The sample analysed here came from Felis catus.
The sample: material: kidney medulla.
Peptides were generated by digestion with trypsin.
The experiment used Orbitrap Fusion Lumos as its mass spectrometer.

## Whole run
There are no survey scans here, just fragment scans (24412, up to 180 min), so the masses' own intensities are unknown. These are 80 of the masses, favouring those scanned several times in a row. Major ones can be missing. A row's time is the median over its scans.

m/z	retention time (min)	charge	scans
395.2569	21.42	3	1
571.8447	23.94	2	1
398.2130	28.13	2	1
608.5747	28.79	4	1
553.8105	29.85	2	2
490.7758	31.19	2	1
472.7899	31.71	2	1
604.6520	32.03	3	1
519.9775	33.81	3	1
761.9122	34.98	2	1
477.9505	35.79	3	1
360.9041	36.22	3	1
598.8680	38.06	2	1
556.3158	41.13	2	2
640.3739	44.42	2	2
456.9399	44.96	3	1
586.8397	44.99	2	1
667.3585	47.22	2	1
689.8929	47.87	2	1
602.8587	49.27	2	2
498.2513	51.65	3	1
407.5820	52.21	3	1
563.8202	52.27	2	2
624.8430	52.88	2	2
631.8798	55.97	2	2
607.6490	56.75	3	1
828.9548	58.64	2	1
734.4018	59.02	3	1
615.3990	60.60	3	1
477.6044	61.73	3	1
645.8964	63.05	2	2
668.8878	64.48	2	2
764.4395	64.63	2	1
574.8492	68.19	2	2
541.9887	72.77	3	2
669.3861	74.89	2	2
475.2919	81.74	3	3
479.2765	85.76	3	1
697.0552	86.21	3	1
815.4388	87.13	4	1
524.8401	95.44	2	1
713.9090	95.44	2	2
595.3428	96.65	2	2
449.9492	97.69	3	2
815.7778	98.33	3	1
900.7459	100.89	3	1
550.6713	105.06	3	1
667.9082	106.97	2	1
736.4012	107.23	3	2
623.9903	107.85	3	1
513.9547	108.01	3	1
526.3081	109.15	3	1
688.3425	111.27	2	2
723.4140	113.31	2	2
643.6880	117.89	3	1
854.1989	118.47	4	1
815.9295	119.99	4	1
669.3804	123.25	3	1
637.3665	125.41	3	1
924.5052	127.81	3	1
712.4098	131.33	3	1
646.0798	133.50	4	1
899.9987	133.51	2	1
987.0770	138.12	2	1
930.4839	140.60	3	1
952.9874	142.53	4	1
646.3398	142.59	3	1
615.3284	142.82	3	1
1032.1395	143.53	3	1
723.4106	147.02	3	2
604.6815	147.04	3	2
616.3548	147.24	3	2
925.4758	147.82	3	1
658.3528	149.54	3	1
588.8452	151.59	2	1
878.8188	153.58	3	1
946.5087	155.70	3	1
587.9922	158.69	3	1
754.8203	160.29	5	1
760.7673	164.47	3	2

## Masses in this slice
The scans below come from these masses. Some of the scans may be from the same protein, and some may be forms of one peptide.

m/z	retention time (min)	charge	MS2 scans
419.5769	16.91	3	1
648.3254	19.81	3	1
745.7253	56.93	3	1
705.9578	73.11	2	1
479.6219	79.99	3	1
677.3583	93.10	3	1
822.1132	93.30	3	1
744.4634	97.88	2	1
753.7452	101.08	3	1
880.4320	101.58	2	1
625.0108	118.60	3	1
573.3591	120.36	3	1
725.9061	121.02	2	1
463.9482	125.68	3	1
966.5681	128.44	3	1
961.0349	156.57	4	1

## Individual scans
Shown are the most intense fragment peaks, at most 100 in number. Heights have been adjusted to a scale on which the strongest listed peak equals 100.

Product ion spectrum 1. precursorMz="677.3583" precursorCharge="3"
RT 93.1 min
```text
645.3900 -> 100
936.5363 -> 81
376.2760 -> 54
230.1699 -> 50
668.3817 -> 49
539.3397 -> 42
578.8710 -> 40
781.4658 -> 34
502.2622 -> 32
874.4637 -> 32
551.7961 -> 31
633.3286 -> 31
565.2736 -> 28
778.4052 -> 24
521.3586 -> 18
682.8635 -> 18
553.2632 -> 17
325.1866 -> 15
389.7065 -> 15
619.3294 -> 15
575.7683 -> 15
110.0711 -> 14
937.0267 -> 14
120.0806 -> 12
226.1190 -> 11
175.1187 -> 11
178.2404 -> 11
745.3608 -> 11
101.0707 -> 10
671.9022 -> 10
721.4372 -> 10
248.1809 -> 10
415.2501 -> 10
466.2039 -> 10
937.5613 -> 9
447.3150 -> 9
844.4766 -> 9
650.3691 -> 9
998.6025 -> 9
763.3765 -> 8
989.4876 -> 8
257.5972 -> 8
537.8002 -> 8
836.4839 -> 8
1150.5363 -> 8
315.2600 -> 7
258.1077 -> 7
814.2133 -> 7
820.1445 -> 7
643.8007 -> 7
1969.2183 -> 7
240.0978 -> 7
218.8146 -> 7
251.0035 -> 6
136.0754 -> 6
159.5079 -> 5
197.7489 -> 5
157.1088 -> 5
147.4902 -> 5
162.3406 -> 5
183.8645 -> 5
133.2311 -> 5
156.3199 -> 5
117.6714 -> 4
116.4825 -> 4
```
Assignments: 376.2760: y(1) | 539.3397: y(2) | 668.3817: y(3) | 781.4658: y(4) | 937.5613: y(6) | 466.2039: b(4) | 565.2736: b(5) | 763.3765: b(7) | 1150.5363: b(11) | 575.7683: b(11)++ | 650.3691: y(3)-H2O | 745.3608: b(7)-H2O | 101.0707: imm(Q) | 110.0711: imm(H) | 136.0754: imm(Y) | 230.1699: intact tag
Leading candidate: HNDVVPTMAQGVIEYK(tmt)
Chance of being right: 90%
Not ruled out: HNDVVPTMAQGVLEYK(tmt) (5%)
These differ only by I and L, which have the same mass.

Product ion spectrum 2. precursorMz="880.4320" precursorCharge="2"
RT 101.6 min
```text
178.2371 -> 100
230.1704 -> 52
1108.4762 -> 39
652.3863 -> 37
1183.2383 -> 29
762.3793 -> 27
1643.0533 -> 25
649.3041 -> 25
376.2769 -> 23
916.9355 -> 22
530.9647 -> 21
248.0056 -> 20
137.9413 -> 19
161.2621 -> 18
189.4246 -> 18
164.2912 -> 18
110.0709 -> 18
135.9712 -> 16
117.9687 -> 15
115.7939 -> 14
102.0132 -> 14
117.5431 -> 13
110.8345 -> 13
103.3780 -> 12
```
Assignments: 376.2769: y(1) | 652.3863: y(3) | 649.3041: b(3) | 762.3793: b(4) | 1108.4762: b(7) | 230.1704: intact tag
Leading candidate: (tmt)-QMC(cam)IC(cam)ADFEK(tmt)
Chance of being right: 90%
Not ruled out: none

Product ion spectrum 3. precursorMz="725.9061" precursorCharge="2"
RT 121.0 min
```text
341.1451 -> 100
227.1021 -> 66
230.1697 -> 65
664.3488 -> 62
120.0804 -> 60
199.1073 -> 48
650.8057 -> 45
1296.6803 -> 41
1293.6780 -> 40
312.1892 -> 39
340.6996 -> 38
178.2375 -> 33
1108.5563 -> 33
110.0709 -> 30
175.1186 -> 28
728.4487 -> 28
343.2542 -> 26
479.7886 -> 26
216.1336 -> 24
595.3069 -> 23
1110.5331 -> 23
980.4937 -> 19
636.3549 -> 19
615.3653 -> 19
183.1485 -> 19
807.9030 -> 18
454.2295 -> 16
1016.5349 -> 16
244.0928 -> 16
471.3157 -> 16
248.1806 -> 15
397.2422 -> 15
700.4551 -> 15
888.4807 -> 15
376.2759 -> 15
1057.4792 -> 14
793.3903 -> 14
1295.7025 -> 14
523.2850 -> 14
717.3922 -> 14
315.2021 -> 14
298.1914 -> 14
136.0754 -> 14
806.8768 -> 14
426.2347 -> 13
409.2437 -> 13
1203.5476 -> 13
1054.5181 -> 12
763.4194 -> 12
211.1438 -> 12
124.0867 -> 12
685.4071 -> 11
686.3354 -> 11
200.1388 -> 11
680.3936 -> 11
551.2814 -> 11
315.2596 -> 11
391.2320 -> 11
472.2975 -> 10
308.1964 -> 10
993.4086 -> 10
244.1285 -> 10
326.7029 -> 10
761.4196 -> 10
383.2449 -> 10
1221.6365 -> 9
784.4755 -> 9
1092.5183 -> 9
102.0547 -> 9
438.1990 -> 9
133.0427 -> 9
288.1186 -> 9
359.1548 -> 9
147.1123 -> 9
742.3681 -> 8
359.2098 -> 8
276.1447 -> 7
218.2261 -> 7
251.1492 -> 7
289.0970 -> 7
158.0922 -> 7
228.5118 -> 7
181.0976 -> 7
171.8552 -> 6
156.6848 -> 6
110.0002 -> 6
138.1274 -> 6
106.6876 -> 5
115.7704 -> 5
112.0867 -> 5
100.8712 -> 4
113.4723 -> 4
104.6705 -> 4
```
Assignments: 175.1186: y(1) | 980.4937: y(8) | 1108.5563: y(9) | 343.2542: b(1) | 471.3157: b(2) | 615.3653: b(4) | 728.4487: b(5) | 888.4807: b(6) | 1016.5349: b(7) | 158.0922: y(1)-NH3 | 315.2596: a(1) | 700.4551: a(5) | 717.3922: precursor-NH3++ | 112.0867: imm(R-NH3) | 120.0804: imm(F) | 133.0427: imm(C(cam)) | 230.1697: intact tag
Leading candidate: (tmt)-LQSGIC(cam)QLFR
Chance of being right: 99%
Not ruled out: none

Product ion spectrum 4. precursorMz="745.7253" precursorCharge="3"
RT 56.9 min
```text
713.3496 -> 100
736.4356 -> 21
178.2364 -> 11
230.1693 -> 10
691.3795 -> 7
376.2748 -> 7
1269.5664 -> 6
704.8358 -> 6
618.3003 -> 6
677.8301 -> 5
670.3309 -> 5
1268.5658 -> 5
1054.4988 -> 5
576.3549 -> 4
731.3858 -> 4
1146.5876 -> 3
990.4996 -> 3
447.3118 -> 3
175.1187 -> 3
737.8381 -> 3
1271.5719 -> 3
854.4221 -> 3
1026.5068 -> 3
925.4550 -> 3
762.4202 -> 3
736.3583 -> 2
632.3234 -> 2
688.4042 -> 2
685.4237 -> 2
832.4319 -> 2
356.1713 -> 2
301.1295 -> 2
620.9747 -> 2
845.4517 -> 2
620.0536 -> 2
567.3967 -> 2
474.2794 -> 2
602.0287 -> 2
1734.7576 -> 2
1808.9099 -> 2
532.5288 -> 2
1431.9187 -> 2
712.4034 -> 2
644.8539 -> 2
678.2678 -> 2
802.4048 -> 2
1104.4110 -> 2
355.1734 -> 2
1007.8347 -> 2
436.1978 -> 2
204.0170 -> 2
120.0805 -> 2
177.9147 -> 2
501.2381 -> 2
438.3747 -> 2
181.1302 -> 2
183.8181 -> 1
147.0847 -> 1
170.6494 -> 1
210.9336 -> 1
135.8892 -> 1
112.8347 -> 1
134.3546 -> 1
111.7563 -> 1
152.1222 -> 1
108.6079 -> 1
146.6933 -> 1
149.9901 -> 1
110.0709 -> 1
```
Assignments: 376.2748: y(1) | 447.3118: y(2) | 576.3549: y(3) | 691.3795: y(4) | 762.4202: y(5) | 990.4996: y(7) | 356.1713: b(3) | 618.3003: b(5) | 731.3858: b(6) | 832.4319: b(7) | 1146.5876: b(10) | 110.0709: imm(H) | 120.0805: imm(F) | 230.1693: intact tag
Leading candidate: FAHYVITSQVVNNADEAK(tmt)
Chance of being right: 99%
Not ruled out: none

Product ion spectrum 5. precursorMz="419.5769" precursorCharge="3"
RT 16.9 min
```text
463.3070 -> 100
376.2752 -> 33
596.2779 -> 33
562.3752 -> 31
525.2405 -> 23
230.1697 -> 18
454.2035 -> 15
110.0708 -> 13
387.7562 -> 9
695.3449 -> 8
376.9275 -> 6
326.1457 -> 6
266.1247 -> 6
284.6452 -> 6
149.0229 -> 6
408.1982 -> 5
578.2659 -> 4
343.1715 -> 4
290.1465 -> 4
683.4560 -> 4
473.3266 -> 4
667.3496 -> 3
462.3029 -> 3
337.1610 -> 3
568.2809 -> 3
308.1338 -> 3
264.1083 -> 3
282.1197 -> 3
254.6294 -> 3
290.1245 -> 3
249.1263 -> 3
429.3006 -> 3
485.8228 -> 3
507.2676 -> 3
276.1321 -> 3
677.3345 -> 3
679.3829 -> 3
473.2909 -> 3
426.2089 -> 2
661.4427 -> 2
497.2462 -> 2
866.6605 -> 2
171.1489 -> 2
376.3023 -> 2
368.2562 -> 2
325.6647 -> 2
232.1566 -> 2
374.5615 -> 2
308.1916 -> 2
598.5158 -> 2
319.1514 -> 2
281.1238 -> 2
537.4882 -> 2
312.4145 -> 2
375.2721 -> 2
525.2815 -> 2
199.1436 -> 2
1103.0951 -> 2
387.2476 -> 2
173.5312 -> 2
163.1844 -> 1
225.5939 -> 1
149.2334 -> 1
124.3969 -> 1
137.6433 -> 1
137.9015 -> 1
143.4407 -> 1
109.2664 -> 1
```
Assignments: 376.2752: y(1) | 463.3070: y(2) | 232.1566: y(2)++ | 562.3752: y(3) | 661.4427: y(4) | 326.1457: b(3) | 454.2035: b(4) | 525.2405: b(5) | 596.2779: b(6) | 695.3449: b(7) | 308.1338: b(3)-H2O | 578.2659: b(6)-H2O | 677.3345: b(7)-H2O | 426.2089: a(4) | 497.2462: a(5) | 568.2809: a(6) | 667.3496: a(7) | 171.1489: int(VV-CO) | 199.1436: int(VV) | 266.1247: int(HQ) | 337.1610: int(HQA) | 408.1982: int(HQAA) | 110.0708: imm(H) | 230.1697: intact tag
Leading candidate: STHQAAVVSK(tmt)
Chance of being right: 99%
Not ruled out: none

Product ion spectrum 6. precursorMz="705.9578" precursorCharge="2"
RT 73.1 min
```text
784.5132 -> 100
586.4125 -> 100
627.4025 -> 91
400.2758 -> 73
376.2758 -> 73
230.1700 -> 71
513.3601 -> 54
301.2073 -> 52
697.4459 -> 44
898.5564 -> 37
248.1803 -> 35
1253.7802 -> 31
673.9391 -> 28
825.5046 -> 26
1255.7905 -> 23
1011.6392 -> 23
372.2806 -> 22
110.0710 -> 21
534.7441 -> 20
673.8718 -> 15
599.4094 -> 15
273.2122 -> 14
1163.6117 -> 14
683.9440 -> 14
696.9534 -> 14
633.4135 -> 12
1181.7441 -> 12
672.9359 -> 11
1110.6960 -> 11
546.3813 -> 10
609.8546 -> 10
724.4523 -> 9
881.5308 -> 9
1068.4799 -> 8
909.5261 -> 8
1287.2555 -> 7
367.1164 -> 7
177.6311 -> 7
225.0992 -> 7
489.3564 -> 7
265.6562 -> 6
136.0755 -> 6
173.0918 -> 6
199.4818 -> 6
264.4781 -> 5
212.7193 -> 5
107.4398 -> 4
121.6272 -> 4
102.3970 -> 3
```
Assignments: 376.2758: y(1) | 489.3564: y(2) | 586.4125: y(3) | 784.5132: y(5) | 898.5564: y(6) | 1011.6392: y(7) | 301.2073: b(1) | 400.2758: b(2) | 513.3601: b(3) | 627.4025: b(4) | 724.4523: b(5) | 825.5046: b(6) | 881.5308: y(6)-NH3 | 273.2122: a(1) | 372.2806: a(2) | 599.4094: a(4) | 696.9534: precursor-H2O++ | 697.4459: precursor-NH3++ | 230.1700: intact tag
Leading candidate: (tmt)-AVLNPTPIK(tmt)
Chance of being right: 99%
Not ruled out: none

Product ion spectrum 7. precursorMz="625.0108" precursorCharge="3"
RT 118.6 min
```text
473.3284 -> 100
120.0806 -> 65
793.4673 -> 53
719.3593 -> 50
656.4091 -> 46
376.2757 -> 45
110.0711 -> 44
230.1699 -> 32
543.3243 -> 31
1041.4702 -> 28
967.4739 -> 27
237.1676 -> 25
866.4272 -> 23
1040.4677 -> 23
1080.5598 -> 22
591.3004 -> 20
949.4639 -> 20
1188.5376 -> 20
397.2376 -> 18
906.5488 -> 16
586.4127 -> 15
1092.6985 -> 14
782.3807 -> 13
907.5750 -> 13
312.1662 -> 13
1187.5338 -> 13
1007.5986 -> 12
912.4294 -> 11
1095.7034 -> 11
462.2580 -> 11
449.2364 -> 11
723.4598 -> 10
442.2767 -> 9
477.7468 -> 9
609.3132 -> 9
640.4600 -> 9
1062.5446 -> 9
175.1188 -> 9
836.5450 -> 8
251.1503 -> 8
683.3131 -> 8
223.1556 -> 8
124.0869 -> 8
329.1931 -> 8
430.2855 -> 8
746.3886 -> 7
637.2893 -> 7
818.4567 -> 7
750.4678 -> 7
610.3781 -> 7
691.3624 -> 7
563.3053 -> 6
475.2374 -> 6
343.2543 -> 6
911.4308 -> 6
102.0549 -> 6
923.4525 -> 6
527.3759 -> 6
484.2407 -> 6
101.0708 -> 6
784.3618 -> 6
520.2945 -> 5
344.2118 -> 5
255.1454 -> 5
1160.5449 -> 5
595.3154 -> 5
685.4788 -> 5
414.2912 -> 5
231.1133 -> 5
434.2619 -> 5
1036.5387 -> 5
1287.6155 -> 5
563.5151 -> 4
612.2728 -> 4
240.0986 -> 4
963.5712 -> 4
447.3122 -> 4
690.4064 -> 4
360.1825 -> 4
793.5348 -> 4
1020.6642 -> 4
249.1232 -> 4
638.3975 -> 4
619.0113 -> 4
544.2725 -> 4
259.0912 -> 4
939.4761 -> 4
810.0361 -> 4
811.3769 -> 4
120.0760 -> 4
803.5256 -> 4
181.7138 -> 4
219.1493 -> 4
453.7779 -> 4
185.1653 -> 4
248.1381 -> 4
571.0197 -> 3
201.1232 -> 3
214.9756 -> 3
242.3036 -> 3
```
Assignments: 175.1188: y(1) | 329.1931: y(3) | 442.2767: y(4) | 543.3243: y(5) | 656.4091: y(6) | 793.4673: y(7) | 397.2376: y(7)++ | 906.5488: y(8) | 453.7779: y(8)++ | 1007.5986: y(9) | 462.2580: b(2) | 591.3004: b(3) | 719.3593: b(4) | 866.4272: b(5) | 967.4739: b(6) | 1080.5598: b(7) | 609.3132: b(8)++ | 255.1454: y(2)-NH3 | 312.1662: y(3)-NH3 | 638.3975: y(6)-H2O | 949.4639: b(6)-H2O | 1062.5446: b(7)-H2O | 434.2619: a(2) | 563.3053: a(3) | 691.3624: a(4) | 939.4761: a(6) | 619.0113: precursor-H2O+++ | 223.1556: int(IH-CO) | 231.1133: int(FT-H2O) | 249.1232: int(FT) | 251.1503: int(IH) | 101.0708: imm(Q) | 102.0549: imm(E) | 110.0711: imm(H) | 120.0806: imm(F) | 230.1699: intact tag
Leading candidate: (tmt)-TMEQFTIHLTIGPR
Chance of being right: 99%
Not ruled out: none

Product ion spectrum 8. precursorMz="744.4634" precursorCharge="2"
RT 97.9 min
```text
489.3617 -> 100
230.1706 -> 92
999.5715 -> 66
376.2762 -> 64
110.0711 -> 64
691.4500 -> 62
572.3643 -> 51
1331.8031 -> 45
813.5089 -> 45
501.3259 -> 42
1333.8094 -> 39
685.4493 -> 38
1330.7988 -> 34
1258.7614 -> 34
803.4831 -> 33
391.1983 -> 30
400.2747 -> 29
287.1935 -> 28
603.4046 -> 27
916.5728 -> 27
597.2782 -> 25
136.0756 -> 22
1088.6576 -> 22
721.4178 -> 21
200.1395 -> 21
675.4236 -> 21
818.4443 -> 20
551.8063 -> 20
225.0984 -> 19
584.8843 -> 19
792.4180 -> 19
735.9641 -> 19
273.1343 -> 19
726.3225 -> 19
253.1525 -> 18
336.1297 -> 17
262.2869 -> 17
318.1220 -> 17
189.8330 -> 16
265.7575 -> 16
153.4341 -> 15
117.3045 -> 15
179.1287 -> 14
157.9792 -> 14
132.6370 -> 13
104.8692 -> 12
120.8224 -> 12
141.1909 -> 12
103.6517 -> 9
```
Assignments: 376.2762: y(1) | 489.3617: y(2) | 675.4236: y(4) | 803.4831: y(5) | 916.5728: y(6) | 1088.6576: y(8) | 287.1935: b(1) | 400.2747: b(2) | 501.3259: b(3) | 572.3643: b(4) | 685.4493: b(5) | 813.5089: b(6) | 999.5715: b(8) | 735.9641: precursor-NH3++ | 230.1706: intact tag
Leading candidate: (tmt)-GITALQADIK(tmt)
Chance of being right: 99%
Not ruled out: none

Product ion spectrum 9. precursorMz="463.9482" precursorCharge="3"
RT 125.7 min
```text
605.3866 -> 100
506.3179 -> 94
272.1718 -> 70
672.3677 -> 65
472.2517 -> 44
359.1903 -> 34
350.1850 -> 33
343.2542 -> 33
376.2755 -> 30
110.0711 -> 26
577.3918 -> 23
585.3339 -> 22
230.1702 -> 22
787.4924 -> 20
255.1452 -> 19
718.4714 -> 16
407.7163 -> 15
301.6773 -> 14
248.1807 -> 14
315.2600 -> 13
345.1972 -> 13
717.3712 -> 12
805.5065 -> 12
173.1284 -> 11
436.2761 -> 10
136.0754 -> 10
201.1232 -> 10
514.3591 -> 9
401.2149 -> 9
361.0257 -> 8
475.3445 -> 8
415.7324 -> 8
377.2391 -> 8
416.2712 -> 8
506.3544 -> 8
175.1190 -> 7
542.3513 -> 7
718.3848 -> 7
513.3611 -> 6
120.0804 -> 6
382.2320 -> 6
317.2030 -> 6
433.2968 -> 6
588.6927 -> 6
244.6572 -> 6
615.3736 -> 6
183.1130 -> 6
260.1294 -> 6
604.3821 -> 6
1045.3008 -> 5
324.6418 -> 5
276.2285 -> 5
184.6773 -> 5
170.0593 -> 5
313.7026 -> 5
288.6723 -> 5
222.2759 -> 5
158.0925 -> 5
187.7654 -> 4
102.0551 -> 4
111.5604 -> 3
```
Assignments: 175.1190: y(1) | 272.1718: y(2) | 401.2149: y(3) | 472.2517: y(4) | 585.3339: y(5) | 672.3677: y(6) | 343.2542: b(1) | 506.3179: b(2) | 605.3866: b(3) | 718.4714: b(4) | 805.5065: b(5) | 158.0925: y(1)-NH3 | 255.1452: y(2)-NH3 | 787.4924: b(5)-H2O | 315.2600: a(1) | 577.3918: a(3) | 173.1284: int(IS-CO) | 183.1130: int(IS-H2O) | 201.1232: int(IS) | 102.0551: imm(E) | 136.0754: imm(Y) | 230.1702: intact tag
Leading candidate: (tmt)-IYVISLAEPR
Chance of being right: 99%
Not ruled out: none

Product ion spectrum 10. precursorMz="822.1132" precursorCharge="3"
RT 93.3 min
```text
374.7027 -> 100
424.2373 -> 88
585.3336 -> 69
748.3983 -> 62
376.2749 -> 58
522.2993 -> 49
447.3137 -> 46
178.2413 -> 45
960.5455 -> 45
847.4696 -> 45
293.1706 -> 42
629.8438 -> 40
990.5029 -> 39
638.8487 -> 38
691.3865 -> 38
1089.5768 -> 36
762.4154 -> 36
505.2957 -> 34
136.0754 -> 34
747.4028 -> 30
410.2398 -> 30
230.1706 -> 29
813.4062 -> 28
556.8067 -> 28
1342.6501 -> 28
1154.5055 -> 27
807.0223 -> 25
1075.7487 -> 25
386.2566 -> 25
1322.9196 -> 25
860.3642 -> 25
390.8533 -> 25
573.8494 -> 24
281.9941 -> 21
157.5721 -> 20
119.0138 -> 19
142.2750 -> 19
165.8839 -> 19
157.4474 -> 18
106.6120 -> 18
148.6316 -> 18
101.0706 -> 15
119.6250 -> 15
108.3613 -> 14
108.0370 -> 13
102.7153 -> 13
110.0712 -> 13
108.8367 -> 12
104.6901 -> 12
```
Compared with scan 4, this peptide measures about 229.16 Da heavier. Recurring here: that scan's y(1), y(2), y(4), y(5) and y(7). Moved by the same mass: that scan's b(3) to 585.3336, b(5) to 847.4696, b(6) to 960.5455.
Assignments: 376.2749: y(1) | 447.3137: y(2) | 691.3865: y(4) | 762.4154: y(5) | 990.5029: y(7) | 1089.5768: y(8) | 585.3336: b(3) | 293.1706: b(3)++ | 748.3983: b(4) | 374.7027: b(4)++ | 847.4696: b(5) | 424.2373: b(5)++ | 960.5455: b(6) | 638.8487: b(9)++ | 522.2993: b(7)-H2O++ | 629.8438: b(9)-H2O++ | 101.0706: imm(Q) | 110.0712: imm(H) | 136.0754: imm(Y) | 230.1706: intact tag
Leading candidate: (tmt)-FAHYVITSQVVNNADEAK(tmt)
Chance of being right: 99%
Not ruled out: none

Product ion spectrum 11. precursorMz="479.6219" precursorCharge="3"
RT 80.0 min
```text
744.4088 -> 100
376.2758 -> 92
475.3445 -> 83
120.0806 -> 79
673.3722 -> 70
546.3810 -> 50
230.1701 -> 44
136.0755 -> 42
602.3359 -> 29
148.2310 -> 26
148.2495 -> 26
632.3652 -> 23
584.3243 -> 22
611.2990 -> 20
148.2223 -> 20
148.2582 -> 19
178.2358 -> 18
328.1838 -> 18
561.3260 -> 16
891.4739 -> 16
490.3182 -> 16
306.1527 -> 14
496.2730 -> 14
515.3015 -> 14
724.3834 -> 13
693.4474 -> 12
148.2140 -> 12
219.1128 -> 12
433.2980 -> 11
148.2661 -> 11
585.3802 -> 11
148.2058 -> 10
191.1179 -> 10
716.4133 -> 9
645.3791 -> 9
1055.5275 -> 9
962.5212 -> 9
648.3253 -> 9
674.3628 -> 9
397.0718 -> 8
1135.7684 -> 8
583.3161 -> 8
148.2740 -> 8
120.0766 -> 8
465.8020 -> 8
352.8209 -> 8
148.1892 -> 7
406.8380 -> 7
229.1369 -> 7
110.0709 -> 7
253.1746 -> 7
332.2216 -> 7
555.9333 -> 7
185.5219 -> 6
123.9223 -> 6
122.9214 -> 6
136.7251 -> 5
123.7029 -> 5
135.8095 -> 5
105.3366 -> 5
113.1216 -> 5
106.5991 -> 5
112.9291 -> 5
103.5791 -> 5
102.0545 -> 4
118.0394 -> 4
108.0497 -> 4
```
Assignments: 376.2758: y(1) | 475.3445: y(2) | 546.3810: y(3) | 693.4474: y(4) | 515.3015: b(3) | 602.3359: b(4) | 673.3722: b(5) | 744.4088: b(6) | 891.4739: b(7) | 962.5212: b(8) | 584.3243: b(4)-H2O | 645.3791: a(5) | 716.4133: a(6) | 191.1179: int(AF-CO) | 219.1128: int(AF) | 102.0545: imm(E) | 120.0806: imm(F) | 230.1701: intact tag
Leading candidate: (tmt)-EGVSAAFAVK(tmt)
Chance of being right: 99%
Not ruled out: none

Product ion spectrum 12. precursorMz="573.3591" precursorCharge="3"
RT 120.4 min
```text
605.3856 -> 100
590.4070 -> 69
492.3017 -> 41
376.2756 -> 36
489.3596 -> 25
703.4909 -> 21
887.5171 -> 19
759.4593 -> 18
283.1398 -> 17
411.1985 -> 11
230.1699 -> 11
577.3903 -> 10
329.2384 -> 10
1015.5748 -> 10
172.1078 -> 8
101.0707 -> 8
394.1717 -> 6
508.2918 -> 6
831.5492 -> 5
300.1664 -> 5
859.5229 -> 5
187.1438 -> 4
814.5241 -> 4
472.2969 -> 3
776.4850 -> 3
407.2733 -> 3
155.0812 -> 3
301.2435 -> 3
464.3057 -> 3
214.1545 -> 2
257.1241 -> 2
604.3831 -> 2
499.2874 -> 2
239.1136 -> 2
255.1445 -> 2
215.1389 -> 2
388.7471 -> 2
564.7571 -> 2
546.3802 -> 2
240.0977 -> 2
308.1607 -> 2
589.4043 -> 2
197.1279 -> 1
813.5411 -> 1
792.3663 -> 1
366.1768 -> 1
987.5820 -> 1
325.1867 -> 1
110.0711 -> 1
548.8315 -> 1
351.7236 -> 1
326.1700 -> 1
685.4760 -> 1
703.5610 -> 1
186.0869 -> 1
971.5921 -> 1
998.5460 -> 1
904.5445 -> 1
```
Assignments: 376.2756: y(1) | 590.4070: y(3) | 703.4909: y(4) | 329.2384: b(1) | 1015.5748: b(7) | 685.4760: y(4)-H2O | 998.5460: b(7)-NH3 | 301.2435: a(1) | 987.5820: a(7) | 101.0707: imm(Q) | 230.1699: intact tag
Leading candidate: (tmt)-VPQFQVSLLTK(tmt)
Chance of being right: 25%
Not ruled out: (tmt)-VPQFQVSLTLK(tmt) (5%)
The peaks leave doubt about the order of one residue pair.

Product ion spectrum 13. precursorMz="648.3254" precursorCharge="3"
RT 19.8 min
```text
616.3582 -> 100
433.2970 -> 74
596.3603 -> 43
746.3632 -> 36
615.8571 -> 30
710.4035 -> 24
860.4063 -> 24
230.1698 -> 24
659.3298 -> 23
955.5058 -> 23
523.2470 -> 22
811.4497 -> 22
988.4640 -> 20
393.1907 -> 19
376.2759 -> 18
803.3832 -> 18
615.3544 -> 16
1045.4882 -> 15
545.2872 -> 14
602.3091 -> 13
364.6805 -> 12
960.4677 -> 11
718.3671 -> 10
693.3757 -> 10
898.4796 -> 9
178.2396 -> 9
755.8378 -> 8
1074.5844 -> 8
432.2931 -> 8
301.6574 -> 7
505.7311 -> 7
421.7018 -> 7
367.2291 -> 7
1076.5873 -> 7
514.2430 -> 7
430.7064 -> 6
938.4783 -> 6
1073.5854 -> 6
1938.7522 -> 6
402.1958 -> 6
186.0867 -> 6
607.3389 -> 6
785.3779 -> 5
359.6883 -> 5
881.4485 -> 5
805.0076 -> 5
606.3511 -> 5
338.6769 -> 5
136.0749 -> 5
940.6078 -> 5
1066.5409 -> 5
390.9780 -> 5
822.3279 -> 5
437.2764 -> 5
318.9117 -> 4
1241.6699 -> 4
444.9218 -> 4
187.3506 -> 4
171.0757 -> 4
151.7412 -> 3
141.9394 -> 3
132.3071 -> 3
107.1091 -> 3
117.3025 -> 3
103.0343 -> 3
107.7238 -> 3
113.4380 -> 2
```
Assignments: 376.2759: y(1) | 433.2970: y(2) | 596.3603: y(3) | 710.4035: y(4) | 811.4497: y(5) | 898.4796: y(6) | 955.5058: y(7) | 785.3779: y(16)++ | 545.2872: b(5) | 602.3091: b(6) | 659.3298: b(7) | 746.3632: b(8) | 803.3832: b(9) | 860.4063: b(10) | 988.4640: b(11) | 1045.4882: b(12) | 693.3757: y(4)-NH3 | 881.4485: y(6)-NH3 | 938.4783: y(7)-NH3 | 1066.5409: y(8)-NH3 | 718.3671: a(8) | 960.4677: a(11) | 186.0867: int(GQ) | 136.0749: imm(Y) | 230.1698: intact tag
Leading candidate: (tmt)-GSGGGGGSGGQGSTNYGK(tmt)
Chance of being right: 99%
Not ruled out: none

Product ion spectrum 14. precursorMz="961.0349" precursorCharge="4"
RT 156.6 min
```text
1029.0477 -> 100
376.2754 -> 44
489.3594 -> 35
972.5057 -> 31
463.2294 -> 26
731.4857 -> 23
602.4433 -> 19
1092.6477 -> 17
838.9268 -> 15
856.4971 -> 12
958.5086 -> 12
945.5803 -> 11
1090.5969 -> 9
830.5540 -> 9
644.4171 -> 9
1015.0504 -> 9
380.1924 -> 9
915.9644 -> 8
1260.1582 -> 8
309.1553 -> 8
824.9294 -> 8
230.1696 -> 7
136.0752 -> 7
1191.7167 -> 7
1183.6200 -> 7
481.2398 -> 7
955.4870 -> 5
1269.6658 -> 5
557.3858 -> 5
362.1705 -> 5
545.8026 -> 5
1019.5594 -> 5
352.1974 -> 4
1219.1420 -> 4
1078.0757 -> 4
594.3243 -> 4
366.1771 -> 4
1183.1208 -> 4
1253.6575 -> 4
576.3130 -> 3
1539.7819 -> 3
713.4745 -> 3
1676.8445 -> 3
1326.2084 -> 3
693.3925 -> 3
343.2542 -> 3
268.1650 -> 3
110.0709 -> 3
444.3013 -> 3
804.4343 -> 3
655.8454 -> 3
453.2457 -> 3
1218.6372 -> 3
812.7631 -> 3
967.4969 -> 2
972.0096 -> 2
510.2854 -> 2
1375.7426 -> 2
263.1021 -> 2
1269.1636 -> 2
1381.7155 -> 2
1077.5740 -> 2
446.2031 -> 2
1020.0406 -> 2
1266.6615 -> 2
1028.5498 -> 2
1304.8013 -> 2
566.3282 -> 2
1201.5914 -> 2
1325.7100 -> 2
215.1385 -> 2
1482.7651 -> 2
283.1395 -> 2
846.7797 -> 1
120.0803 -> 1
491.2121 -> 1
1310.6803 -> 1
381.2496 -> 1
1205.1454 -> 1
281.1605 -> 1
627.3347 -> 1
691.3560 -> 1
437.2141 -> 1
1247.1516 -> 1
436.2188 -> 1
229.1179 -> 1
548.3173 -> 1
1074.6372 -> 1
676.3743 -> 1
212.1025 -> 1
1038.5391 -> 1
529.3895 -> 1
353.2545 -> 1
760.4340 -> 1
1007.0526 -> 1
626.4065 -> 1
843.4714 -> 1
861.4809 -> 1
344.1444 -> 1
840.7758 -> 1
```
Assignments: 376.2754: y(1) | 489.3594: y(2) | 602.4433: y(3) | 731.4857: y(4) | 830.5540: y(5) | 945.5803: y(6) | 1092.6477: y(7) | 1191.7167: y(8) | 1304.8013: y(9) | 343.2542: b(1) | 444.3013: b(2) | 557.3858: b(3) | 644.4171: b(4) | 856.4971: b(6) | 1019.5594: b(7) | 1090.5969: b(8) | 1253.6575: b(9) | 1310.6803: b(10) | 1381.7155: b(11) | 1482.7651: b(12) | 1539.7819: b(13) | 1676.8445: b(14) | 838.9268: b(14)++ | 915.9644: b(16)++ | 972.5057: b(17)++ | 1029.0477: b(18)++ | 1077.5740: b(19)++ | 1183.1208: b(21)++ | 1218.6372: b(22)++ | 1269.1636: b(23)++ | 1325.7100: b(24)++ | 713.4745: y(4)-H2O | 1074.6372: y(7)-H2O | 626.4065: b(4)-H2O | 1020.0406: b(18)-H2O++ | 1260.1582: b(23)-H2O++ | 529.3895: a(3) | 212.1025: int(PN) | 215.1385: int(TI) | 229.1179: int(VE) | 263.1021: int(FD) | 268.1650: int(PGI) | 283.1395: int(PNA) | 309.1553: int(PPN) | 344.1444: int(DVE) | 362.1705: int(VFD) | 380.1924: int(PPNA) | 381.2496: int(PGII) | 481.2398: int(PPNAT) | 491.2121: int(FDVE) | 594.3243: int(PPNATL) | 110.0709: imm(H) | 120.0803: imm(F) | 136.0752: imm(Y) | 230.1696: intact tag | 1078.0757: b(19)++ isotope | 1183.6200: b(21)++ isotope | 1219.1420: b(22)++ isotope | 1269.6658: b(23)++ isotope | 1326.2084: b(24)++ isotope
Leading candidate: (tmt)-LTISPDYAYGATGHPGIIPPNATLVFDVELLK(tmt)
Chance of being right: 99%
Not ruled out: none

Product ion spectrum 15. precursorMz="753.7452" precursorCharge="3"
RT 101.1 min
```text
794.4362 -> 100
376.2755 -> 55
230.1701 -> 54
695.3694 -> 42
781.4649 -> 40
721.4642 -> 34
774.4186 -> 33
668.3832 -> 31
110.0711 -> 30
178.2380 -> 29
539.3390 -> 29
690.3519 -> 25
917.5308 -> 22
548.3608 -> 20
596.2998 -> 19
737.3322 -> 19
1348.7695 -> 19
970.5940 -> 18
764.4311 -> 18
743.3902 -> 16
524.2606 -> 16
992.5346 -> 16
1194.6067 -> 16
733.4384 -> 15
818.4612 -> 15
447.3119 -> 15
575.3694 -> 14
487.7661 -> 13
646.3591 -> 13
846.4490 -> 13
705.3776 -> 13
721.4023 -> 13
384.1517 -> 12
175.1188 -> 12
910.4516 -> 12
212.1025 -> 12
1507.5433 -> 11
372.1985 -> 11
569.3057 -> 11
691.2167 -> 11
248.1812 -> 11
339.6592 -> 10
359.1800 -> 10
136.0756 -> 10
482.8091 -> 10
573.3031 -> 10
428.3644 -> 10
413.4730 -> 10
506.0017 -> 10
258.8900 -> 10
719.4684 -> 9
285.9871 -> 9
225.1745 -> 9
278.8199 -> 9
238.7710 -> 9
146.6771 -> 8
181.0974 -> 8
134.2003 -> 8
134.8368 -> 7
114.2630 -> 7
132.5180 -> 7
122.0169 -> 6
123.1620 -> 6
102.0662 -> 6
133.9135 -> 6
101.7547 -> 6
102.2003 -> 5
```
Relative to scan 1, this peptide measures about 229.16 Da heavier. The peaks in common include that scan's y(1), y(2), y(3) and y(4). Moved by the same mass, divided by the ion's charge: that scan's b(4) to 695.3694, b(5) to 794.4362, b(7) to 992.5346, b(11)++ to 690.3519.
Assignments: 376.2755: y(1) | 539.3390: y(2) | 668.3832: y(3) | 781.4649: y(4) | 596.2998: b(3) | 695.3694: b(4) | 794.4362: b(5) | 992.5346: b(7) | 1194.6067: b(9) | 690.3519: b(11)++ | 764.4311: y(4)-NH3 | 774.4186: y(12)-NH3++ | 487.7661: b(7)-H2O++ | 110.0711: imm(H) | 136.0756: imm(Y) | 230.1701: intact tag
Leading candidate: (tmt)-HNDVVPTMAQGVIEYK(tmt)
Chance of being right: 98%
Not ruled out: none

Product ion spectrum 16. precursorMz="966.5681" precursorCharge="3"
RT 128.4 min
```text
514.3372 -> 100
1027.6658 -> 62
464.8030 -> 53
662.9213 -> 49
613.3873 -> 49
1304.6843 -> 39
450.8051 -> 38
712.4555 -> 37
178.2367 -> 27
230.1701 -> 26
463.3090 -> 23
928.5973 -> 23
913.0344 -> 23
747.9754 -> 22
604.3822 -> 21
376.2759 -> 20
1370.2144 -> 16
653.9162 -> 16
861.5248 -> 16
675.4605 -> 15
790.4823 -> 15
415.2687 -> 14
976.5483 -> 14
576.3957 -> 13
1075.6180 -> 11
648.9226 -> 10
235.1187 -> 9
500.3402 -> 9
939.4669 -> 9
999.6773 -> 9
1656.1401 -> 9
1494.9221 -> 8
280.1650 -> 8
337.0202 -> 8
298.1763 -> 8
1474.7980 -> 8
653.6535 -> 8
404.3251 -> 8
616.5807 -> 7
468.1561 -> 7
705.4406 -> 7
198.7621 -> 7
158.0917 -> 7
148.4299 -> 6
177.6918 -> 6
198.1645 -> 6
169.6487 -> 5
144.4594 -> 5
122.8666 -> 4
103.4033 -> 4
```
Assignments: 376.2759: y(1) | 463.3090: y(2) | 576.3957: y(3) | 675.4605: y(4) | 790.4823: y(5) | 861.5248: y(6) | 976.5483: y(7) | 1075.6180: y(8) | 1304.6843: y(11) | 1474.7980: y(13) | 415.2687: b(3)++ | 928.5973: b(4) | 464.8030: b(4)++ | 1027.6658: b(5) | 514.3372: b(5)++ | 613.3873: b(7)++ | 662.9213: b(8)++ | 712.4555: b(9)++ | 747.9754: b(10)++ | 604.3822: b(7)-H2O++ | 653.9162: b(8)-H2O++ | 999.6773: a(5) | 280.1650: int(VPT-H2O) | 298.1763: int(VPT) | 230.1701: intact tag
Leading candidate: (tmt)-K(tmt)QNVVPTVVAVGGDVDADVLSK(tmt)
Chance of being right: 99%
Not ruled out: none

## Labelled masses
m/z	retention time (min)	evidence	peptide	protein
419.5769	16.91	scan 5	STHQAAVVSK(tmt)	CALD1
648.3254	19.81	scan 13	(tmt)-GSGGGGGSGGQGSTNYGK(tmt)	Heterogeneous nuclear ribonucleoprotein A/B (Q9XSY6)
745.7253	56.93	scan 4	FAHYVITSQVVNNADEAK(tmt)	ITIH1
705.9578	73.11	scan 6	(tmt)-AVLNPTPIK(tmt)	RHOG
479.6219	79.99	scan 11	(tmt)-EGVSAAFAVK(tmt)	Basic leucine zipper and W2 domains 1 (A0ABI7ZY11)
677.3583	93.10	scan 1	HNDVVPTMAQGVIEYK(tmt)	PDK3
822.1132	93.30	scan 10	(tmt)-FAHYVITSQVVNNADEAK(tmt)	ITIH1
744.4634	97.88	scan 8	(tmt)-GITALQADIK(tmt)	PNPT1
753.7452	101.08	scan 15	(tmt)-HNDVVPTMAQGVIEYK(tmt)	PDK3
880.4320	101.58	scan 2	(tmt)-QMC(cam)IC(cam)ADFEK(tmt)	DARS1
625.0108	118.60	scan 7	(tmt)-TMEQFTIHLTIGPR	ITIH1
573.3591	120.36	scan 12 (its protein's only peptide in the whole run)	(tmt)-VPQFQVSLLTK(tmt) (only a guess)	Uncharacterized protein (A0ABI7Y5N9), if the peptide is right (rests on one peptide)
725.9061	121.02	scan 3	(tmt)-LQSGIC(cam)QLFR	DARS1
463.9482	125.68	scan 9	(tmt)-IYVISLAEPR	DARS1
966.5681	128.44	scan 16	(tmt)-K(tmt)QNVVPTVVAVGGDVDADVLSK(tmt)	COL6A2
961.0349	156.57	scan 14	(tmt)-LTISPDYAYGATGHPGIIPPNATLVFDVELLK(tmt)	peptidylprolyl isomerase (A0ABI8AG21)

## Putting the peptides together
- Scans 2, 3 and 9: 3 peptides of Aspartate--tRNA ligase, cytoplasmic (DARS1, A0ABI7YHC1). These scans cover residues 142-151, 198-207 and 255-264 of its 501 residues.
- Scans 4, 7 and 10: 2 peptides of Inter-alpha-trypsin inhibitor heavy chain H1 (ITIH1, A0ABI8AD18). These scans cover residues 65-82 and 141-154 of its 910 residues.